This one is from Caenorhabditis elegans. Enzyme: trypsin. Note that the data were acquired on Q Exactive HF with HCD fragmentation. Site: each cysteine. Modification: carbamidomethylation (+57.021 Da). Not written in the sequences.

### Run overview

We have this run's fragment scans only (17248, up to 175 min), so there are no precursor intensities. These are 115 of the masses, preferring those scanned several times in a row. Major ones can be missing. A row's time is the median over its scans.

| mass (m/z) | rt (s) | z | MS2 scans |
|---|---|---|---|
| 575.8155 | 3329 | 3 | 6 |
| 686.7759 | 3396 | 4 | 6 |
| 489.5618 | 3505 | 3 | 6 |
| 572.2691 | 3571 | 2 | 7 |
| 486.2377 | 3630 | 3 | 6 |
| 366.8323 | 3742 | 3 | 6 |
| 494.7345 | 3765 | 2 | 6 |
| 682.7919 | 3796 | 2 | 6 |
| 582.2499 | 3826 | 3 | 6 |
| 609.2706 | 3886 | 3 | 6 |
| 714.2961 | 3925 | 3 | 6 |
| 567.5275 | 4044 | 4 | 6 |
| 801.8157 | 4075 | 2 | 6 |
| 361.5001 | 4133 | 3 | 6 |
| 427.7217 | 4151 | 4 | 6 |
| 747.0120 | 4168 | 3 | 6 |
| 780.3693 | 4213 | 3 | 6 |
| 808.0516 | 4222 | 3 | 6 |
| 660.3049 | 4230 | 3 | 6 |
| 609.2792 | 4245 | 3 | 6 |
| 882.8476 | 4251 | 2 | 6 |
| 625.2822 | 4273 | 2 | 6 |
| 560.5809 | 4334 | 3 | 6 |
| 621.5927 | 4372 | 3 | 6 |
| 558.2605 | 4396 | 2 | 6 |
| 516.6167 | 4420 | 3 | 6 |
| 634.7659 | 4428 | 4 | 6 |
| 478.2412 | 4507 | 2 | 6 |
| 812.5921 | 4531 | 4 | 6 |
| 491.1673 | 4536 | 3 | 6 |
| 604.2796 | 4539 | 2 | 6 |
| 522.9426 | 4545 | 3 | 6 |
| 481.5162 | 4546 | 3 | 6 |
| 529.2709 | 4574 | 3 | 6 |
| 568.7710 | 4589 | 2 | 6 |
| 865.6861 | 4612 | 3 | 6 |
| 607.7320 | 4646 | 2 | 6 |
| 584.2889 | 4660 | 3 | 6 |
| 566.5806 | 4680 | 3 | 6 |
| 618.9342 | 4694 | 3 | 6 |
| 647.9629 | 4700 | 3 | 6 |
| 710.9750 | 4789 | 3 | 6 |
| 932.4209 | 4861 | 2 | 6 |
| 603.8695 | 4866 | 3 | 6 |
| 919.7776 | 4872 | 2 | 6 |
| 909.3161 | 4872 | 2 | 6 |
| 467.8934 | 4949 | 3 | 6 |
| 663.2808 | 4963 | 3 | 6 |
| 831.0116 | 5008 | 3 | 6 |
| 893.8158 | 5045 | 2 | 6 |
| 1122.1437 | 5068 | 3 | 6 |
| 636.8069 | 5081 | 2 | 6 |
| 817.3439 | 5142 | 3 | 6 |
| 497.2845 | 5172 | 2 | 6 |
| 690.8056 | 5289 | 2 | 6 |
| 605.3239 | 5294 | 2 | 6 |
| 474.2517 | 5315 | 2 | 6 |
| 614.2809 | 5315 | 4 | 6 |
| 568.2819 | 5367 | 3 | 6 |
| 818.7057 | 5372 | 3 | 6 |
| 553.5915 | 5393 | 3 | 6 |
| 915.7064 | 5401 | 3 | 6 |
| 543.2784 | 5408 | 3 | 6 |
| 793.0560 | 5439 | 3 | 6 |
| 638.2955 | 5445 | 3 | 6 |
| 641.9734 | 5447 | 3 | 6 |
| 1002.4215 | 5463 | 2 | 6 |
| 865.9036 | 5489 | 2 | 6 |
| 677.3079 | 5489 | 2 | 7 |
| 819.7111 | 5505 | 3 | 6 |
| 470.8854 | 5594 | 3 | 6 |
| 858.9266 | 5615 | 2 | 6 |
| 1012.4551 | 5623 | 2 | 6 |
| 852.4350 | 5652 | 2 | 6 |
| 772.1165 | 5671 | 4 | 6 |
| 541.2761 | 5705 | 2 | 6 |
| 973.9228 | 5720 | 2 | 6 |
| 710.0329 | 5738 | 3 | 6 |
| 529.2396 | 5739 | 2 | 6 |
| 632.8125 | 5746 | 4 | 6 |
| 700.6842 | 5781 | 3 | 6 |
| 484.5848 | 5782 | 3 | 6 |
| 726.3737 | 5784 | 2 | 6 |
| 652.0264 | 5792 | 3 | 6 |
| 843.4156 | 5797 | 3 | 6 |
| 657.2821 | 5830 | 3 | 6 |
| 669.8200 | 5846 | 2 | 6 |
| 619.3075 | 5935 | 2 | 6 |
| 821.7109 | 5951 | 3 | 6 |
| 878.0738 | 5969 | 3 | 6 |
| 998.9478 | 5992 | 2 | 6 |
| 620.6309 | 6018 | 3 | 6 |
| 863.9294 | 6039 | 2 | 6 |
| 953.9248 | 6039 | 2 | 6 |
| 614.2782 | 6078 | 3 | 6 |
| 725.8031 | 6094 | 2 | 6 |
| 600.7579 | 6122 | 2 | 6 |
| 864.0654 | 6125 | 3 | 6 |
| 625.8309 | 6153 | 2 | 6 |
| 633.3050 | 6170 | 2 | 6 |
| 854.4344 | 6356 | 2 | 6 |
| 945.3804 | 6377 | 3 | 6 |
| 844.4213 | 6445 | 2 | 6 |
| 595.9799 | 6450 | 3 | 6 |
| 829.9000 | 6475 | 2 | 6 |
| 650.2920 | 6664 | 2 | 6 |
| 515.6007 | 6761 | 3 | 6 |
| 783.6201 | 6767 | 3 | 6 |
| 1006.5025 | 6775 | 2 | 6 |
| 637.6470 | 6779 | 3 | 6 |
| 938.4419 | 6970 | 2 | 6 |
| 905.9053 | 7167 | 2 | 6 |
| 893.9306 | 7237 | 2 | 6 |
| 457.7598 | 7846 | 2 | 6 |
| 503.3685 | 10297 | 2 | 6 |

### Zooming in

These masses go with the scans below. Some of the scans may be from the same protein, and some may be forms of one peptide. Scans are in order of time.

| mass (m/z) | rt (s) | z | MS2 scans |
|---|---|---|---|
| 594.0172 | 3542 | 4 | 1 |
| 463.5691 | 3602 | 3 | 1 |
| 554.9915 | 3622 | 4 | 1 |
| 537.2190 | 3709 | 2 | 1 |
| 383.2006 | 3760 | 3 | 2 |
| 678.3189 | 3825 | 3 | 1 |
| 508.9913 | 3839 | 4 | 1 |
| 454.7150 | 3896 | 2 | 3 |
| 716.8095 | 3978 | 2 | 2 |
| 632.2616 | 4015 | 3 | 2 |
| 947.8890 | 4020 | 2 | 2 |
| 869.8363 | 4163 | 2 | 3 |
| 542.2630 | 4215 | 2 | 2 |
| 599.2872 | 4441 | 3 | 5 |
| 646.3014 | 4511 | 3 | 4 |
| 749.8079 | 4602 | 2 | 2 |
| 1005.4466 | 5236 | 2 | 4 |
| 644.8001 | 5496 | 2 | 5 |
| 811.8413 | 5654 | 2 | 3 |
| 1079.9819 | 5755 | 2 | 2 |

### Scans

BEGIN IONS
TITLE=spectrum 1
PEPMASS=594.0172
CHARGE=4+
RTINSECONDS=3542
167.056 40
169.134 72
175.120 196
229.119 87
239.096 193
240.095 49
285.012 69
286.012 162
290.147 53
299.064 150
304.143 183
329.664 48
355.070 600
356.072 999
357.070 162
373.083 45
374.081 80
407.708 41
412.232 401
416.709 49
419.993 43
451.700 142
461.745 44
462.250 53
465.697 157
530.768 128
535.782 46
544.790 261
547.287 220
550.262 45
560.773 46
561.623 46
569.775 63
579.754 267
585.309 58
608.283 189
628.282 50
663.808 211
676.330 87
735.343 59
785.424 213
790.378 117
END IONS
Sequence: RATT[+79.9663]PEGHVEPVNDNEEKDR [70%]; or RAT[+79.9663]TPEGHVEPVNDNEEKDR [20%]
Too few site-determining ions to place the modification firmly.
Annotation for the leading candidate: 175.120: y1, 290.147: y2, 329.664: y5-H2O^2, 412.232: b4-H3PO4, 416.709: b8-H3PO4^2, 465.697: b8^2, 530.768: b10-H3PO4^2, 547.287: y4, 579.754: b10^2, 608.283: y10^2, 628.282: b11^2, 663.808: y11-H2O^2, 676.330: y5, 790.378: y6

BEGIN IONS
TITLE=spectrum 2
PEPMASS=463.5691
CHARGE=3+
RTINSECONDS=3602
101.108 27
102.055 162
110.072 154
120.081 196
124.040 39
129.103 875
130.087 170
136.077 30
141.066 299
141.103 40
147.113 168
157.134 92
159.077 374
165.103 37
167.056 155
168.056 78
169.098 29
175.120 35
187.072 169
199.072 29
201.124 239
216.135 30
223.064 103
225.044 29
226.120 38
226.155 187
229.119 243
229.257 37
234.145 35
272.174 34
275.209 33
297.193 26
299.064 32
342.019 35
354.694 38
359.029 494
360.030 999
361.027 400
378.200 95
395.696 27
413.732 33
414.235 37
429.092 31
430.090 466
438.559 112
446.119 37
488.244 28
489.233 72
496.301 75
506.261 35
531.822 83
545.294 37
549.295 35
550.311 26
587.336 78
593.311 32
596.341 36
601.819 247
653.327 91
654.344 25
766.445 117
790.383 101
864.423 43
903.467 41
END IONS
Sequence: GEGNKLHFQGSSK [99%]
Annotation: 101.108: K immonium, 102.055: E immonium, 110.072: H immonium, 120.081: F immonium, 129.103: y1-H2O, 130.087: y1-NH3, 147.113: y1, 159.077: a2, 187.072: b2, 216.135: y2-H2O, 234.145: y2, 378.200: y4, 395.696: y7^2, 488.244: y5-H2O, 489.233: y5-NH3, 506.261: y5, 593.311: y11-NH3^2, 601.819: y11^2, 653.327: y6, 790.383: y7, 903.467: y8

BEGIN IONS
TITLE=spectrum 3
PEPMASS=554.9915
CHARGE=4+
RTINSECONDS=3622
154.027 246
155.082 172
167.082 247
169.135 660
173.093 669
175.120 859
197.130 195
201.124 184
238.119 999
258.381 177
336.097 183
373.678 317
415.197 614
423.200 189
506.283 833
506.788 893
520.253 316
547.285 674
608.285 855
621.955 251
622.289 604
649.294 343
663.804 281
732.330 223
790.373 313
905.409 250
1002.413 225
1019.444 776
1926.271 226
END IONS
Sequence: ATT[+79.9663]PEGHVEPVNDNEEKDR [85%]
Annotation: 155.082: b2-H2O, 169.135: internal-PV-CO, 173.093: b2, 175.120: y1, 197.130: internal-PV, 336.097: b3-H2O, 423.200: internal-EGHV, 520.253: internal-PEGHV, 547.285: y4, 608.285: y10^2, 621.955: y16^3, 649.294: internal-PEGHVE, 663.804: y11-H2O^2, 790.373: y6, 1002.413: y8-NH3, 1019.444: y8

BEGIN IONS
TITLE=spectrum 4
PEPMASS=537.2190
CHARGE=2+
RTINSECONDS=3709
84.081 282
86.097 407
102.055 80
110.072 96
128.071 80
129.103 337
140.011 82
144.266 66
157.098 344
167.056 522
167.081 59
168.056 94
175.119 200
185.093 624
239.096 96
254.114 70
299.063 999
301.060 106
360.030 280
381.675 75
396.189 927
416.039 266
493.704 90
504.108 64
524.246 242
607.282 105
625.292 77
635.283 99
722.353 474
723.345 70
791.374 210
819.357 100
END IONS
Sequence: SPS[+79.9663]PTGYER [99%]
Annotation: 102.055: E immonium, 157.098: a2, 167.081: b2-H2O, 175.119: y1, 185.093: b2, 254.114: b3-H3PO4, 396.189: y7-H3PO4^2, 493.704: y8^2, 524.246: y4, 607.282: y5-H2O, 625.292: y5, 722.353: y6, 791.374: y7-H3PO4

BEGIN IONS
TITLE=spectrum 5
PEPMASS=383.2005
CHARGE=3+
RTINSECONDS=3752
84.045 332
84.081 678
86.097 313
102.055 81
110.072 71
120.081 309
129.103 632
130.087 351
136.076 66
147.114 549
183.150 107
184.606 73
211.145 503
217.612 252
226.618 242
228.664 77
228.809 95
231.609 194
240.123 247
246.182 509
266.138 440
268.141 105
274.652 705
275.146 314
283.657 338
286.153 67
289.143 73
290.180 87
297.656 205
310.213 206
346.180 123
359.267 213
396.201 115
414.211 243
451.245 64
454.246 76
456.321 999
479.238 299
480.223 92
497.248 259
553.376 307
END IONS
Sequence: ERQT[+79.9663]PPLVK [99%]
Annotation: 84.045: E-H2O immonium, 84.081: K-NH3 immonium, 86.097: L/I immonium, 102.055: a1, 129.103: y1-H2O, 130.087: y1-NH3, 147.114: y1, 183.150: internal-PL-CO, 211.145: internal-PL, 228.664: y4^2, 246.182: y2, 268.141: b2-H2O, 286.153: b2, 297.656: b5-H3PO4^2, 310.213: internal-PLV, 346.180: b6-H3PO4^2, 359.267: y3, 396.201: b3-H2O, 414.211: b3, 456.321: y4, 497.248: b4-H3PO4, 553.376: y5

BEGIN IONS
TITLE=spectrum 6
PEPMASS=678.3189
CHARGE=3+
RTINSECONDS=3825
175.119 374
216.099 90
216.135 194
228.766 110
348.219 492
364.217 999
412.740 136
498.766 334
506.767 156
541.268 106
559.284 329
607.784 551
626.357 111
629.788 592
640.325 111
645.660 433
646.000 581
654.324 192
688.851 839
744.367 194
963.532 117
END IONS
Sequence: TNSKQPS[+79.9663]VDGDEPPAVRR [90%]
Annotation: 175.119: y1, 216.099: b2, 216.135: internal-SK, 348.219: y6^2, 412.740: y7^2, 498.766: y9^2, 541.268: b5-H2O, 559.284: b5, 640.325: y12-H3PO4^2, 645.660: precursor-H3PO4^3, 646.000: precursor-H3PO4^3 iso1, 688.851: y13-H3PO4^2

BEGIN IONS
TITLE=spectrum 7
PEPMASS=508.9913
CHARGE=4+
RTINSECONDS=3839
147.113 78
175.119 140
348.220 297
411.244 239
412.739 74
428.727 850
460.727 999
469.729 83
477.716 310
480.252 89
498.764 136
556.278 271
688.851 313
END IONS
Same neutral mass as scan 6, in a different charge state and at about the same time. Shared peaks include scan 6's y1, y6^2, y7^2 and y9^2.
Sequence: TNSKQPS[+79.9663]VDGDEPPAVRR [75%]; or TNS[+79.9663]KQPSVDGDEPPAVRR [10%]; or T[+79.9663]NSKQPSVDGDEPPAVRR [5%]
Too few site-determining ions to place the modification firmly.
Annotation for the leading candidate: 175.119: y1, 348.220: y6^2, 412.739: y7^2, 498.764: y9^2, 556.278: y10^2, 688.851: y13-H3PO4^2

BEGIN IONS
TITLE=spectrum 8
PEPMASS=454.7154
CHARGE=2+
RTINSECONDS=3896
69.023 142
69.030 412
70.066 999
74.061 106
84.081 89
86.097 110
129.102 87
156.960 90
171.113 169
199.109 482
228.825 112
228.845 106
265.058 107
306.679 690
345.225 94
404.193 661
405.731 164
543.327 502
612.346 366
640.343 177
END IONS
Sequence: TPS[+79.9663]PTGLR [99%]
Annotation: 70.066: P immonium, 74.061: a1, 86.097: L/I immonium, 171.113: a2, 199.109: b2, 265.058: internal-PS[+79.9663], 306.679: y6-H3PO4^2, 345.225: y3, 404.193: y7^2, 405.731: precursor-H3PO4^2, 543.327: y5, 612.346: y6-H3PO4

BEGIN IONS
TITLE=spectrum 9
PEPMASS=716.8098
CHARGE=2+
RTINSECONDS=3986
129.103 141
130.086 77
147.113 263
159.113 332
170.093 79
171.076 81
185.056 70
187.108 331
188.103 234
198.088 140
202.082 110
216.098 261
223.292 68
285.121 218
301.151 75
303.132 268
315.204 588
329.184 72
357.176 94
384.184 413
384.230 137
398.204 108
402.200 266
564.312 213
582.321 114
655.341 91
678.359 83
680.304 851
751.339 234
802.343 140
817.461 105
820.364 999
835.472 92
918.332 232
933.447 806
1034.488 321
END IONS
Sequence: VSNTIS[+79.9663]APTS[+79.9663]PAK [98%]
Annotation: 129.103: y1-H2O, 130.086: y1-NH3, 147.113: y1, 159.113: a2, 187.108: b2, 188.103: internal-NT-CO, 198.088: internal-NT-H2O, 202.082: internal-SN, 216.098: internal-NT, 285.121: internal-SNT-H2O, 301.151: b3, 303.132: internal-SNT, 315.204: y3, 329.184: internal-NTI, 402.200: b4, 582.321: y6-H3PO4, 655.341: b7-H3PO4, 680.304: y6, 751.339: y7, 820.364: y8-H3PO4, 918.332: y8, 933.447: y9-H3PO4, 1034.488: y10-H3PO4

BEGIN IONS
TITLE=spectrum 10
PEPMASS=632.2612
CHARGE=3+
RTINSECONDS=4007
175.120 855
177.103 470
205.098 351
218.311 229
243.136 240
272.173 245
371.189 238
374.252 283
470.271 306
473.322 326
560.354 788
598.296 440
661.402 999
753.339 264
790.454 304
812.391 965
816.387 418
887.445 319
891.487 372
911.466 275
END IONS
Sequence: FGSS[+79.9663]DDEGETETSVAKR [85%]; or FGS[+79.9663]SDDEGETETSVAKR [10%]
Too few site-determining ions to place the modification firmly.
Annotation for the leading candidate: 175.120: y1, 177.103: a2, 205.098: b2, 374.252: y3, 473.322: y4, 560.354: y5, 661.402: y6, 753.339: y14-H3PO4^2, 891.487: y8

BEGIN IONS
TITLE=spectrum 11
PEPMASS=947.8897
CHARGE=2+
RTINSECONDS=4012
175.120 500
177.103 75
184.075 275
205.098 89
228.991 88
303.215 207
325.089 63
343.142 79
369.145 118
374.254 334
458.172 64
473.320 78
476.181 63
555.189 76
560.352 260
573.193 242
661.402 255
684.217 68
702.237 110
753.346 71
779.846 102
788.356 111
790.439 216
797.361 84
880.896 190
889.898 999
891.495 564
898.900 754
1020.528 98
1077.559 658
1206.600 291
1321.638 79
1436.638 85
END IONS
Same neutral mass as scan 10, at another charge and at about the same time. The peaks in common include that scan's b2, y1, y3, y4, y5, y6 and y8.
Sequence: FGSS[+79.9663]DDEGETETSVAKR [90%]; or FGS[+79.9663]SDDEGETETSVAKR [10%]
Too few site-determining ions to place the modification firmly.
Annotation for the leading candidate: 175.120: y1, 177.103: a2, 205.098: b2, 303.215: y2, 374.254: y3, 473.320: y4, 476.181: b5-H3PO4, 560.352: y5, 661.402: y6, 753.346: y14-H3PO4^2, 790.439: y7, 891.495: y8, 898.900: precursor-H3PO4^2, 1020.528: y9, 1077.559: y10, 1206.600: y11, 1321.638: y12, 1436.638: y13

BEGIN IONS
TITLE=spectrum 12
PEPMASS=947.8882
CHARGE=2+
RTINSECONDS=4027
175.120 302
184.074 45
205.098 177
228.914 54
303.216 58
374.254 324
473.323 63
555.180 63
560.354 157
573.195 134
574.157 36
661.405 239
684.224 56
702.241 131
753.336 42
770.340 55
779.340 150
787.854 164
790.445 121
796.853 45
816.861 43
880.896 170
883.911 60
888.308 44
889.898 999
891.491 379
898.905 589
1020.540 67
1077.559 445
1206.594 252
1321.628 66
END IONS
Same neutral mass as scan 10, in a different charge state and at about the same time. Recurring here: scan 10's b2, y1, y3, y4, y5, y6 and y8.
Sequence: FGSS[+79.9663]DDEGETETSVAKR [65%]; or FGS[+79.9663]SDDEGETETSVAKR [30%]
Too few site-determining ions to place the modification firmly.
Annotation for the leading candidate: 175.120: y1, 205.098: b2, 303.216: y2, 374.254: y3, 473.323: y4, 560.354: y5, 574.157: b5, 661.405: y6, 753.336: y14-H3PO4^2, 790.445: y7, 796.853: y15-H3PO4^2, 891.491: y8, 898.905: precursor-H3PO4^2, 1020.540: y9, 1077.559: y10, 1206.594: y11, 1321.628: y12

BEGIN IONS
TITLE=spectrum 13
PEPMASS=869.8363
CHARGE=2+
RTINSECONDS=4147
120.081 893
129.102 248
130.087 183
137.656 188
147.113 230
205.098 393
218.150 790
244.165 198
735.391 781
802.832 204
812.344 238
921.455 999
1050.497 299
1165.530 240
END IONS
Against scan 10, this peptide measures about 156.10 Da lighter. The peaks in common include scan 10's b2. Moved by the same mass: that scan's y3 to 218.150 (y2 here), y8 to 735.391 (y7 here).
Sequence: FGS[+79.9663]SDDEGETETSVAK [50%]; or FGSS[+79.9663]DDEGETETSVAK [35%]
Too few site-determining ions to place the modification firmly.
Annotation for the leading candidate: 120.081: F immonium, 129.102: y1-H2O, 130.087: y1-NH3, 147.113: y1, 205.098: b2, 218.150: y2, 735.391: y7, 921.455: y9, 1050.497: y10, 1165.530: y11

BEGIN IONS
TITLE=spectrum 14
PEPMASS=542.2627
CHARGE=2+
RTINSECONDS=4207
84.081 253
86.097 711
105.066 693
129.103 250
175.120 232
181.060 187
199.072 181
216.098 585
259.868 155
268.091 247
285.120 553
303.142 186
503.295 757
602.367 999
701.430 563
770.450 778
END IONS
Sequence: SQS[+79.9663]VVSQIR [99%]
Annotation: 86.097: L/I immonium, 175.120: y1, 199.072: b2-NH3, 216.098: b2, 285.120: b3-H3PO4, 503.295: y4, 602.367: y5, 701.430: y6, 770.450: y7-H3PO4

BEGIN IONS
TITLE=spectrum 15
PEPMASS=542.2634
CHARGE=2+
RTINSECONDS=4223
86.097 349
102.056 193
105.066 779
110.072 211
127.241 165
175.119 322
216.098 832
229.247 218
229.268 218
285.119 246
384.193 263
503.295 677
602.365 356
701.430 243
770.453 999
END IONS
The same precursor as scan 14 and at about the same time. Shared peaks include scan 14's b2, y1, y4, y5 and y6.
Sequence: SQS[+79.9663]VVSQIR [99%]
Annotation: 86.097: L/I immonium, 175.119: y1, 216.098: b2, 285.119: b3-H3PO4, 384.193: b4-H3PO4, 503.295: y4, 602.365: y5, 701.430: y6, 770.453: y7-H3PO4

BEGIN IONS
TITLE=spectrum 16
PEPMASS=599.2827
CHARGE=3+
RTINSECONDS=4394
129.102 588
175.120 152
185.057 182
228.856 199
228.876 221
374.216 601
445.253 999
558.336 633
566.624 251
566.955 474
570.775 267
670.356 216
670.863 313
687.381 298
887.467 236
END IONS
Sequence: DDKNRLS[+79.9663]AEEIAAQR [90%]
Annotation: 175.120: y1, 374.216: y3, 445.253: y4, 558.336: y5, 566.624: precursor-H3PO4^3, 566.955: precursor-H3PO4^3 iso1, 570.775: b10-H3PO4^2, 670.356: y6-NH3, 687.381: y6, 887.467: y8

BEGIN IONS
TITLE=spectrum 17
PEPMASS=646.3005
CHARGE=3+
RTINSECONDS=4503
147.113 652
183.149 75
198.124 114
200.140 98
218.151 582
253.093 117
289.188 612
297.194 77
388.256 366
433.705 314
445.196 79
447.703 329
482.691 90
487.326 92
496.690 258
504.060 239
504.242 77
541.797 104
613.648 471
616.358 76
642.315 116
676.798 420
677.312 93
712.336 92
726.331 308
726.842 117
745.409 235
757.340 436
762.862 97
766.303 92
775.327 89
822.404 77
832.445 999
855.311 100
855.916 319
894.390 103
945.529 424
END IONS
Sequence: KS[+79.9663]VETDDHLSEEVVAAK [60%]; or KSVET[+79.9663]DDHLSEEVVAAK [40%]
Too few site-determining ions to place the modification firmly.
Annotation for the leading candidate: 147.113: y1, 198.124: b2-H3PO4, 200.140: y2-H2O, 218.151: y2, 253.093: internal-DH, 289.188: y3, 297.194: b3-H3PO4, 388.256: y4, 445.196: internal-VETD, 447.703: b8-H3PO4^2, 487.326: y5, 496.690: b8^2, 504.242: b9-H3PO4^2, 541.797: y10^2, 613.648: precursor-H3PO4^3, 642.315: b6-H3PO4, 676.798: b12-H3PO4^2, 726.331: b13-H3PO4^2, 745.409: y7, 757.340: b7-H3PO4, 762.862: y14-H2O^2, 775.327: b13^2, 832.445: y8, 855.311: b7, 855.916: y16-H3PO4^2, 894.390: b8-H3PO4, 945.529: y9

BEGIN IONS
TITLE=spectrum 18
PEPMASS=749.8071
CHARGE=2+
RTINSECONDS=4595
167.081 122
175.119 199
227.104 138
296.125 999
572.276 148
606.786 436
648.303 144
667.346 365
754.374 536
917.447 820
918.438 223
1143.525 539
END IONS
Sequence: STS[+79.9663]PEYSTVYER [95%]
Annotation: 175.119: y1, 227.104: internal-PE, 572.276: y9^2, 606.786: y10-H3PO4^2, 667.346: y5, 754.374: y6, 917.447: y7, 1143.525: y9

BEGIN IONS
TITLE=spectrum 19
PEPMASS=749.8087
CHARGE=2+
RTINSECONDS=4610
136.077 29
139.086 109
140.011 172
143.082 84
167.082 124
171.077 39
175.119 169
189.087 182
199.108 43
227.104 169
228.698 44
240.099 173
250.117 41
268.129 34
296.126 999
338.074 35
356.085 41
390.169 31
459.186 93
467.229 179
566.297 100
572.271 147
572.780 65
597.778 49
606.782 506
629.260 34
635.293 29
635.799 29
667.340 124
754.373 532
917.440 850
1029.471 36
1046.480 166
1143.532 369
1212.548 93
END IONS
Same precursor as scan 18 and at about the same time. The peaks in common include scan 18's y1, y5, y6, y7, y9 and y9^2.
Sequence: STS[+79.9663]PEYSTVYER [99%]
Annotation: 136.077: Y immonium, 171.077: b2-H2O, 175.119: y1, 189.087: b2, 199.108: internal-PE-CO, 227.104: internal-PE, 338.074: b3-H2O, 356.085: b3, 390.169: internal-PEY, 467.229: y3, 566.297: y4, 572.271: y9^2, 606.782: y10-H3PO4^2, 667.340: y5, 754.373: y6, 917.440: y7, 1046.480: y8, 1143.532: y9, 1212.548: y10-H3PO4

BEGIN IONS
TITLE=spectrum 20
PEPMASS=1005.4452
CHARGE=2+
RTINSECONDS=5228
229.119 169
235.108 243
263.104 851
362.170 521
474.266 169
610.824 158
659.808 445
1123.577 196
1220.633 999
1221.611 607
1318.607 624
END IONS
Sequence: DFVESNPPPSELGS[+79.9663]PTTR [80%]; or DFVESNPPPS[+79.9663]ELGSPTTR [10%]
Too few site-determining ions to place the modification firmly.
Annotation for the leading candidate: 229.119: internal-VE, 235.108: a2, 263.104: b2, 362.170: b3, 474.266: y4, 610.824: y12-H3PO4^2, 659.808: y12^2, 1123.577: y11-H3PO4, 1220.633: y12-H3PO4, 1318.607: y12

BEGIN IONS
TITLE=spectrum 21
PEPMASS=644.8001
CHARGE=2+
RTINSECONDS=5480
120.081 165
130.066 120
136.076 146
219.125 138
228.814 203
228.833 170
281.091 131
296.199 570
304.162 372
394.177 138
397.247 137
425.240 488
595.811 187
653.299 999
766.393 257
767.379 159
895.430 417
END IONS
Sequence: S[+79.9663]LLELPHDER [99%]
Annotation: 281.091: b2, 296.199: b3-H3PO4, 304.162: y2, 394.177: b3, 425.240: b4-H3PO4, 595.811: precursor-H3PO4^2, 653.299: y5, 766.393: y6, 895.430: y7

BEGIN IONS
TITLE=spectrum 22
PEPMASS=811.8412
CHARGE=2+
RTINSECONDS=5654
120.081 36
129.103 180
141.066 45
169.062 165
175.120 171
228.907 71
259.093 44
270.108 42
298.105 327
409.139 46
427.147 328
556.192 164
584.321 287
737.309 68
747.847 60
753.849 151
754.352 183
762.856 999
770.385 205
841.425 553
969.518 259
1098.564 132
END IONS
Sequence: [+42.0106]-S[+79.9663]GEEEKAADFYVR [99%]
Annotation: 120.081: F immonium, 169.062: b2-H3PO4, 175.120: y1, 259.093: internal-EE, 298.105: b3-H3PO4, 556.192: b5-H3PO4, 584.321: y4, 762.856: precursor-H3PO4^2, 770.385: y6, 841.425: y7, 969.518: y8, 1098.564: y9

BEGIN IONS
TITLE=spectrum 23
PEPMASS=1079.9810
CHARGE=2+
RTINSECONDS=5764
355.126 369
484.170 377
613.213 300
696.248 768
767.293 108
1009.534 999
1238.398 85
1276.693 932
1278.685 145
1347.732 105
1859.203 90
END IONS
Sequence: [+42.0106]-S[+79.9663]DQEETAPVAPPPLTAEER [90%]
Annotation: 355.126: b3-H3PO4, 484.170: b4-H3PO4, 613.213: b5-H3PO4, 1009.534: y9, 1276.693: y12, 1347.732: y13

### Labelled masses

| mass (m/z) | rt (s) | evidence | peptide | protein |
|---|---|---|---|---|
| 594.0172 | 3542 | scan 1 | RATT[+79.9663]PEGHVEPVNDNEEKDR (site uncertain) | fln-2 |
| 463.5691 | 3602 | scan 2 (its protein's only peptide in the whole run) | GEGNKLHFQGSSK | daf-41 (rests on one peptide) |
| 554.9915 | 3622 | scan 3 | ATT[+79.9663]PEGHVEPVNDNEEKDR | fln-2 |
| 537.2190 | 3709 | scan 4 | SPS[+79.9663]PTGYER | fln-2 |
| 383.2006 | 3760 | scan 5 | ERQT[+79.9663]PPLVK | glb-29 |
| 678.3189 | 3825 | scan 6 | TNSKQPS[+79.9663]VDGDEPPAVRR | unc-68 |
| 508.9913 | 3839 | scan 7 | TNSKQPS[+79.9663]VDGDEPPAVRR (site uncertain) | unc-68 |
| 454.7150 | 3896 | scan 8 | TPS[+79.9663]PTGLR | fln-2 |
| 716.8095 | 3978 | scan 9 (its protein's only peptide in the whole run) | VSNTIS[+79.9663]APTS[+79.9663]PAK | snn-1 (rests on one peptide) |
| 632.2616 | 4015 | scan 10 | FGSS[+79.9663]DDEGETETSVAKR (site uncertain) | ZC262.2 |
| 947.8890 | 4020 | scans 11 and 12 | FGSS[+79.9663]DDEGETETSVAKR (site uncertain) | ZC262.2 |
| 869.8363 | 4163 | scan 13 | FGS[+79.9663]SDDEGETETSVAK (site uncertain) | ZC262.2 |
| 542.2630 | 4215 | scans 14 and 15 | SQS[+79.9663]VVSQIR | unc-68 |
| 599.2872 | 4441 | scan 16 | DDKNRLS[+79.9663]AEEIAAQR | ZC262.2 |
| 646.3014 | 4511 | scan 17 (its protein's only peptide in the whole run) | KS[+79.9663]VETDDHLSEEVVAAK (site uncertain) | mrck-1 (rests on one peptide) |
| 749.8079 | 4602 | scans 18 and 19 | STS[+79.9663]PEYSTVYER | fln-2 |
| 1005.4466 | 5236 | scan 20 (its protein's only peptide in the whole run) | DFVESNPPPSELGS[+79.9663]PTTR (site uncertain) | cup-5 (rests on one peptide) |
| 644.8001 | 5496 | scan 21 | S[+79.9663]LLELPHDER | unc-68 |
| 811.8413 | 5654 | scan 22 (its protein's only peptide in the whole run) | [+42.0106]-S[+79.9663]GEEEKAADFYVR | mag-1 (rests on one peptide) |
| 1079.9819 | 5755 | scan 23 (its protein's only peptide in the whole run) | [+42.0106]-S[+79.9663]DQEETAPVAPPPLTAEER | C24D10.4 (rests on one peptide) |

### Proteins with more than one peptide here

- Scans 1, 3, 4, 8, 18 and 19: 5 peptides of Calponin-homology (CH) domain-containing protein (fln-2, D0VWL6). These scans cover residues 1276-1283, 1325-1333, 1447-1458 and 1514-1533 of its 3611 residues.
- Scans 6, 7, 14, 15 and 21: 3 peptides of Ryanodine receptor (unc-68, A0A2C9C3E8). These scans cover residues 1331-1339 and 1377-1404 of its 5202 residues.
- Scans 10, 11, 12, 13 and 16: 3 peptides of Uncharacterized protein ZC262.2 (ZC262.2, P34594). These scans cover residues 7-23 and 108-122 of its 233 residues.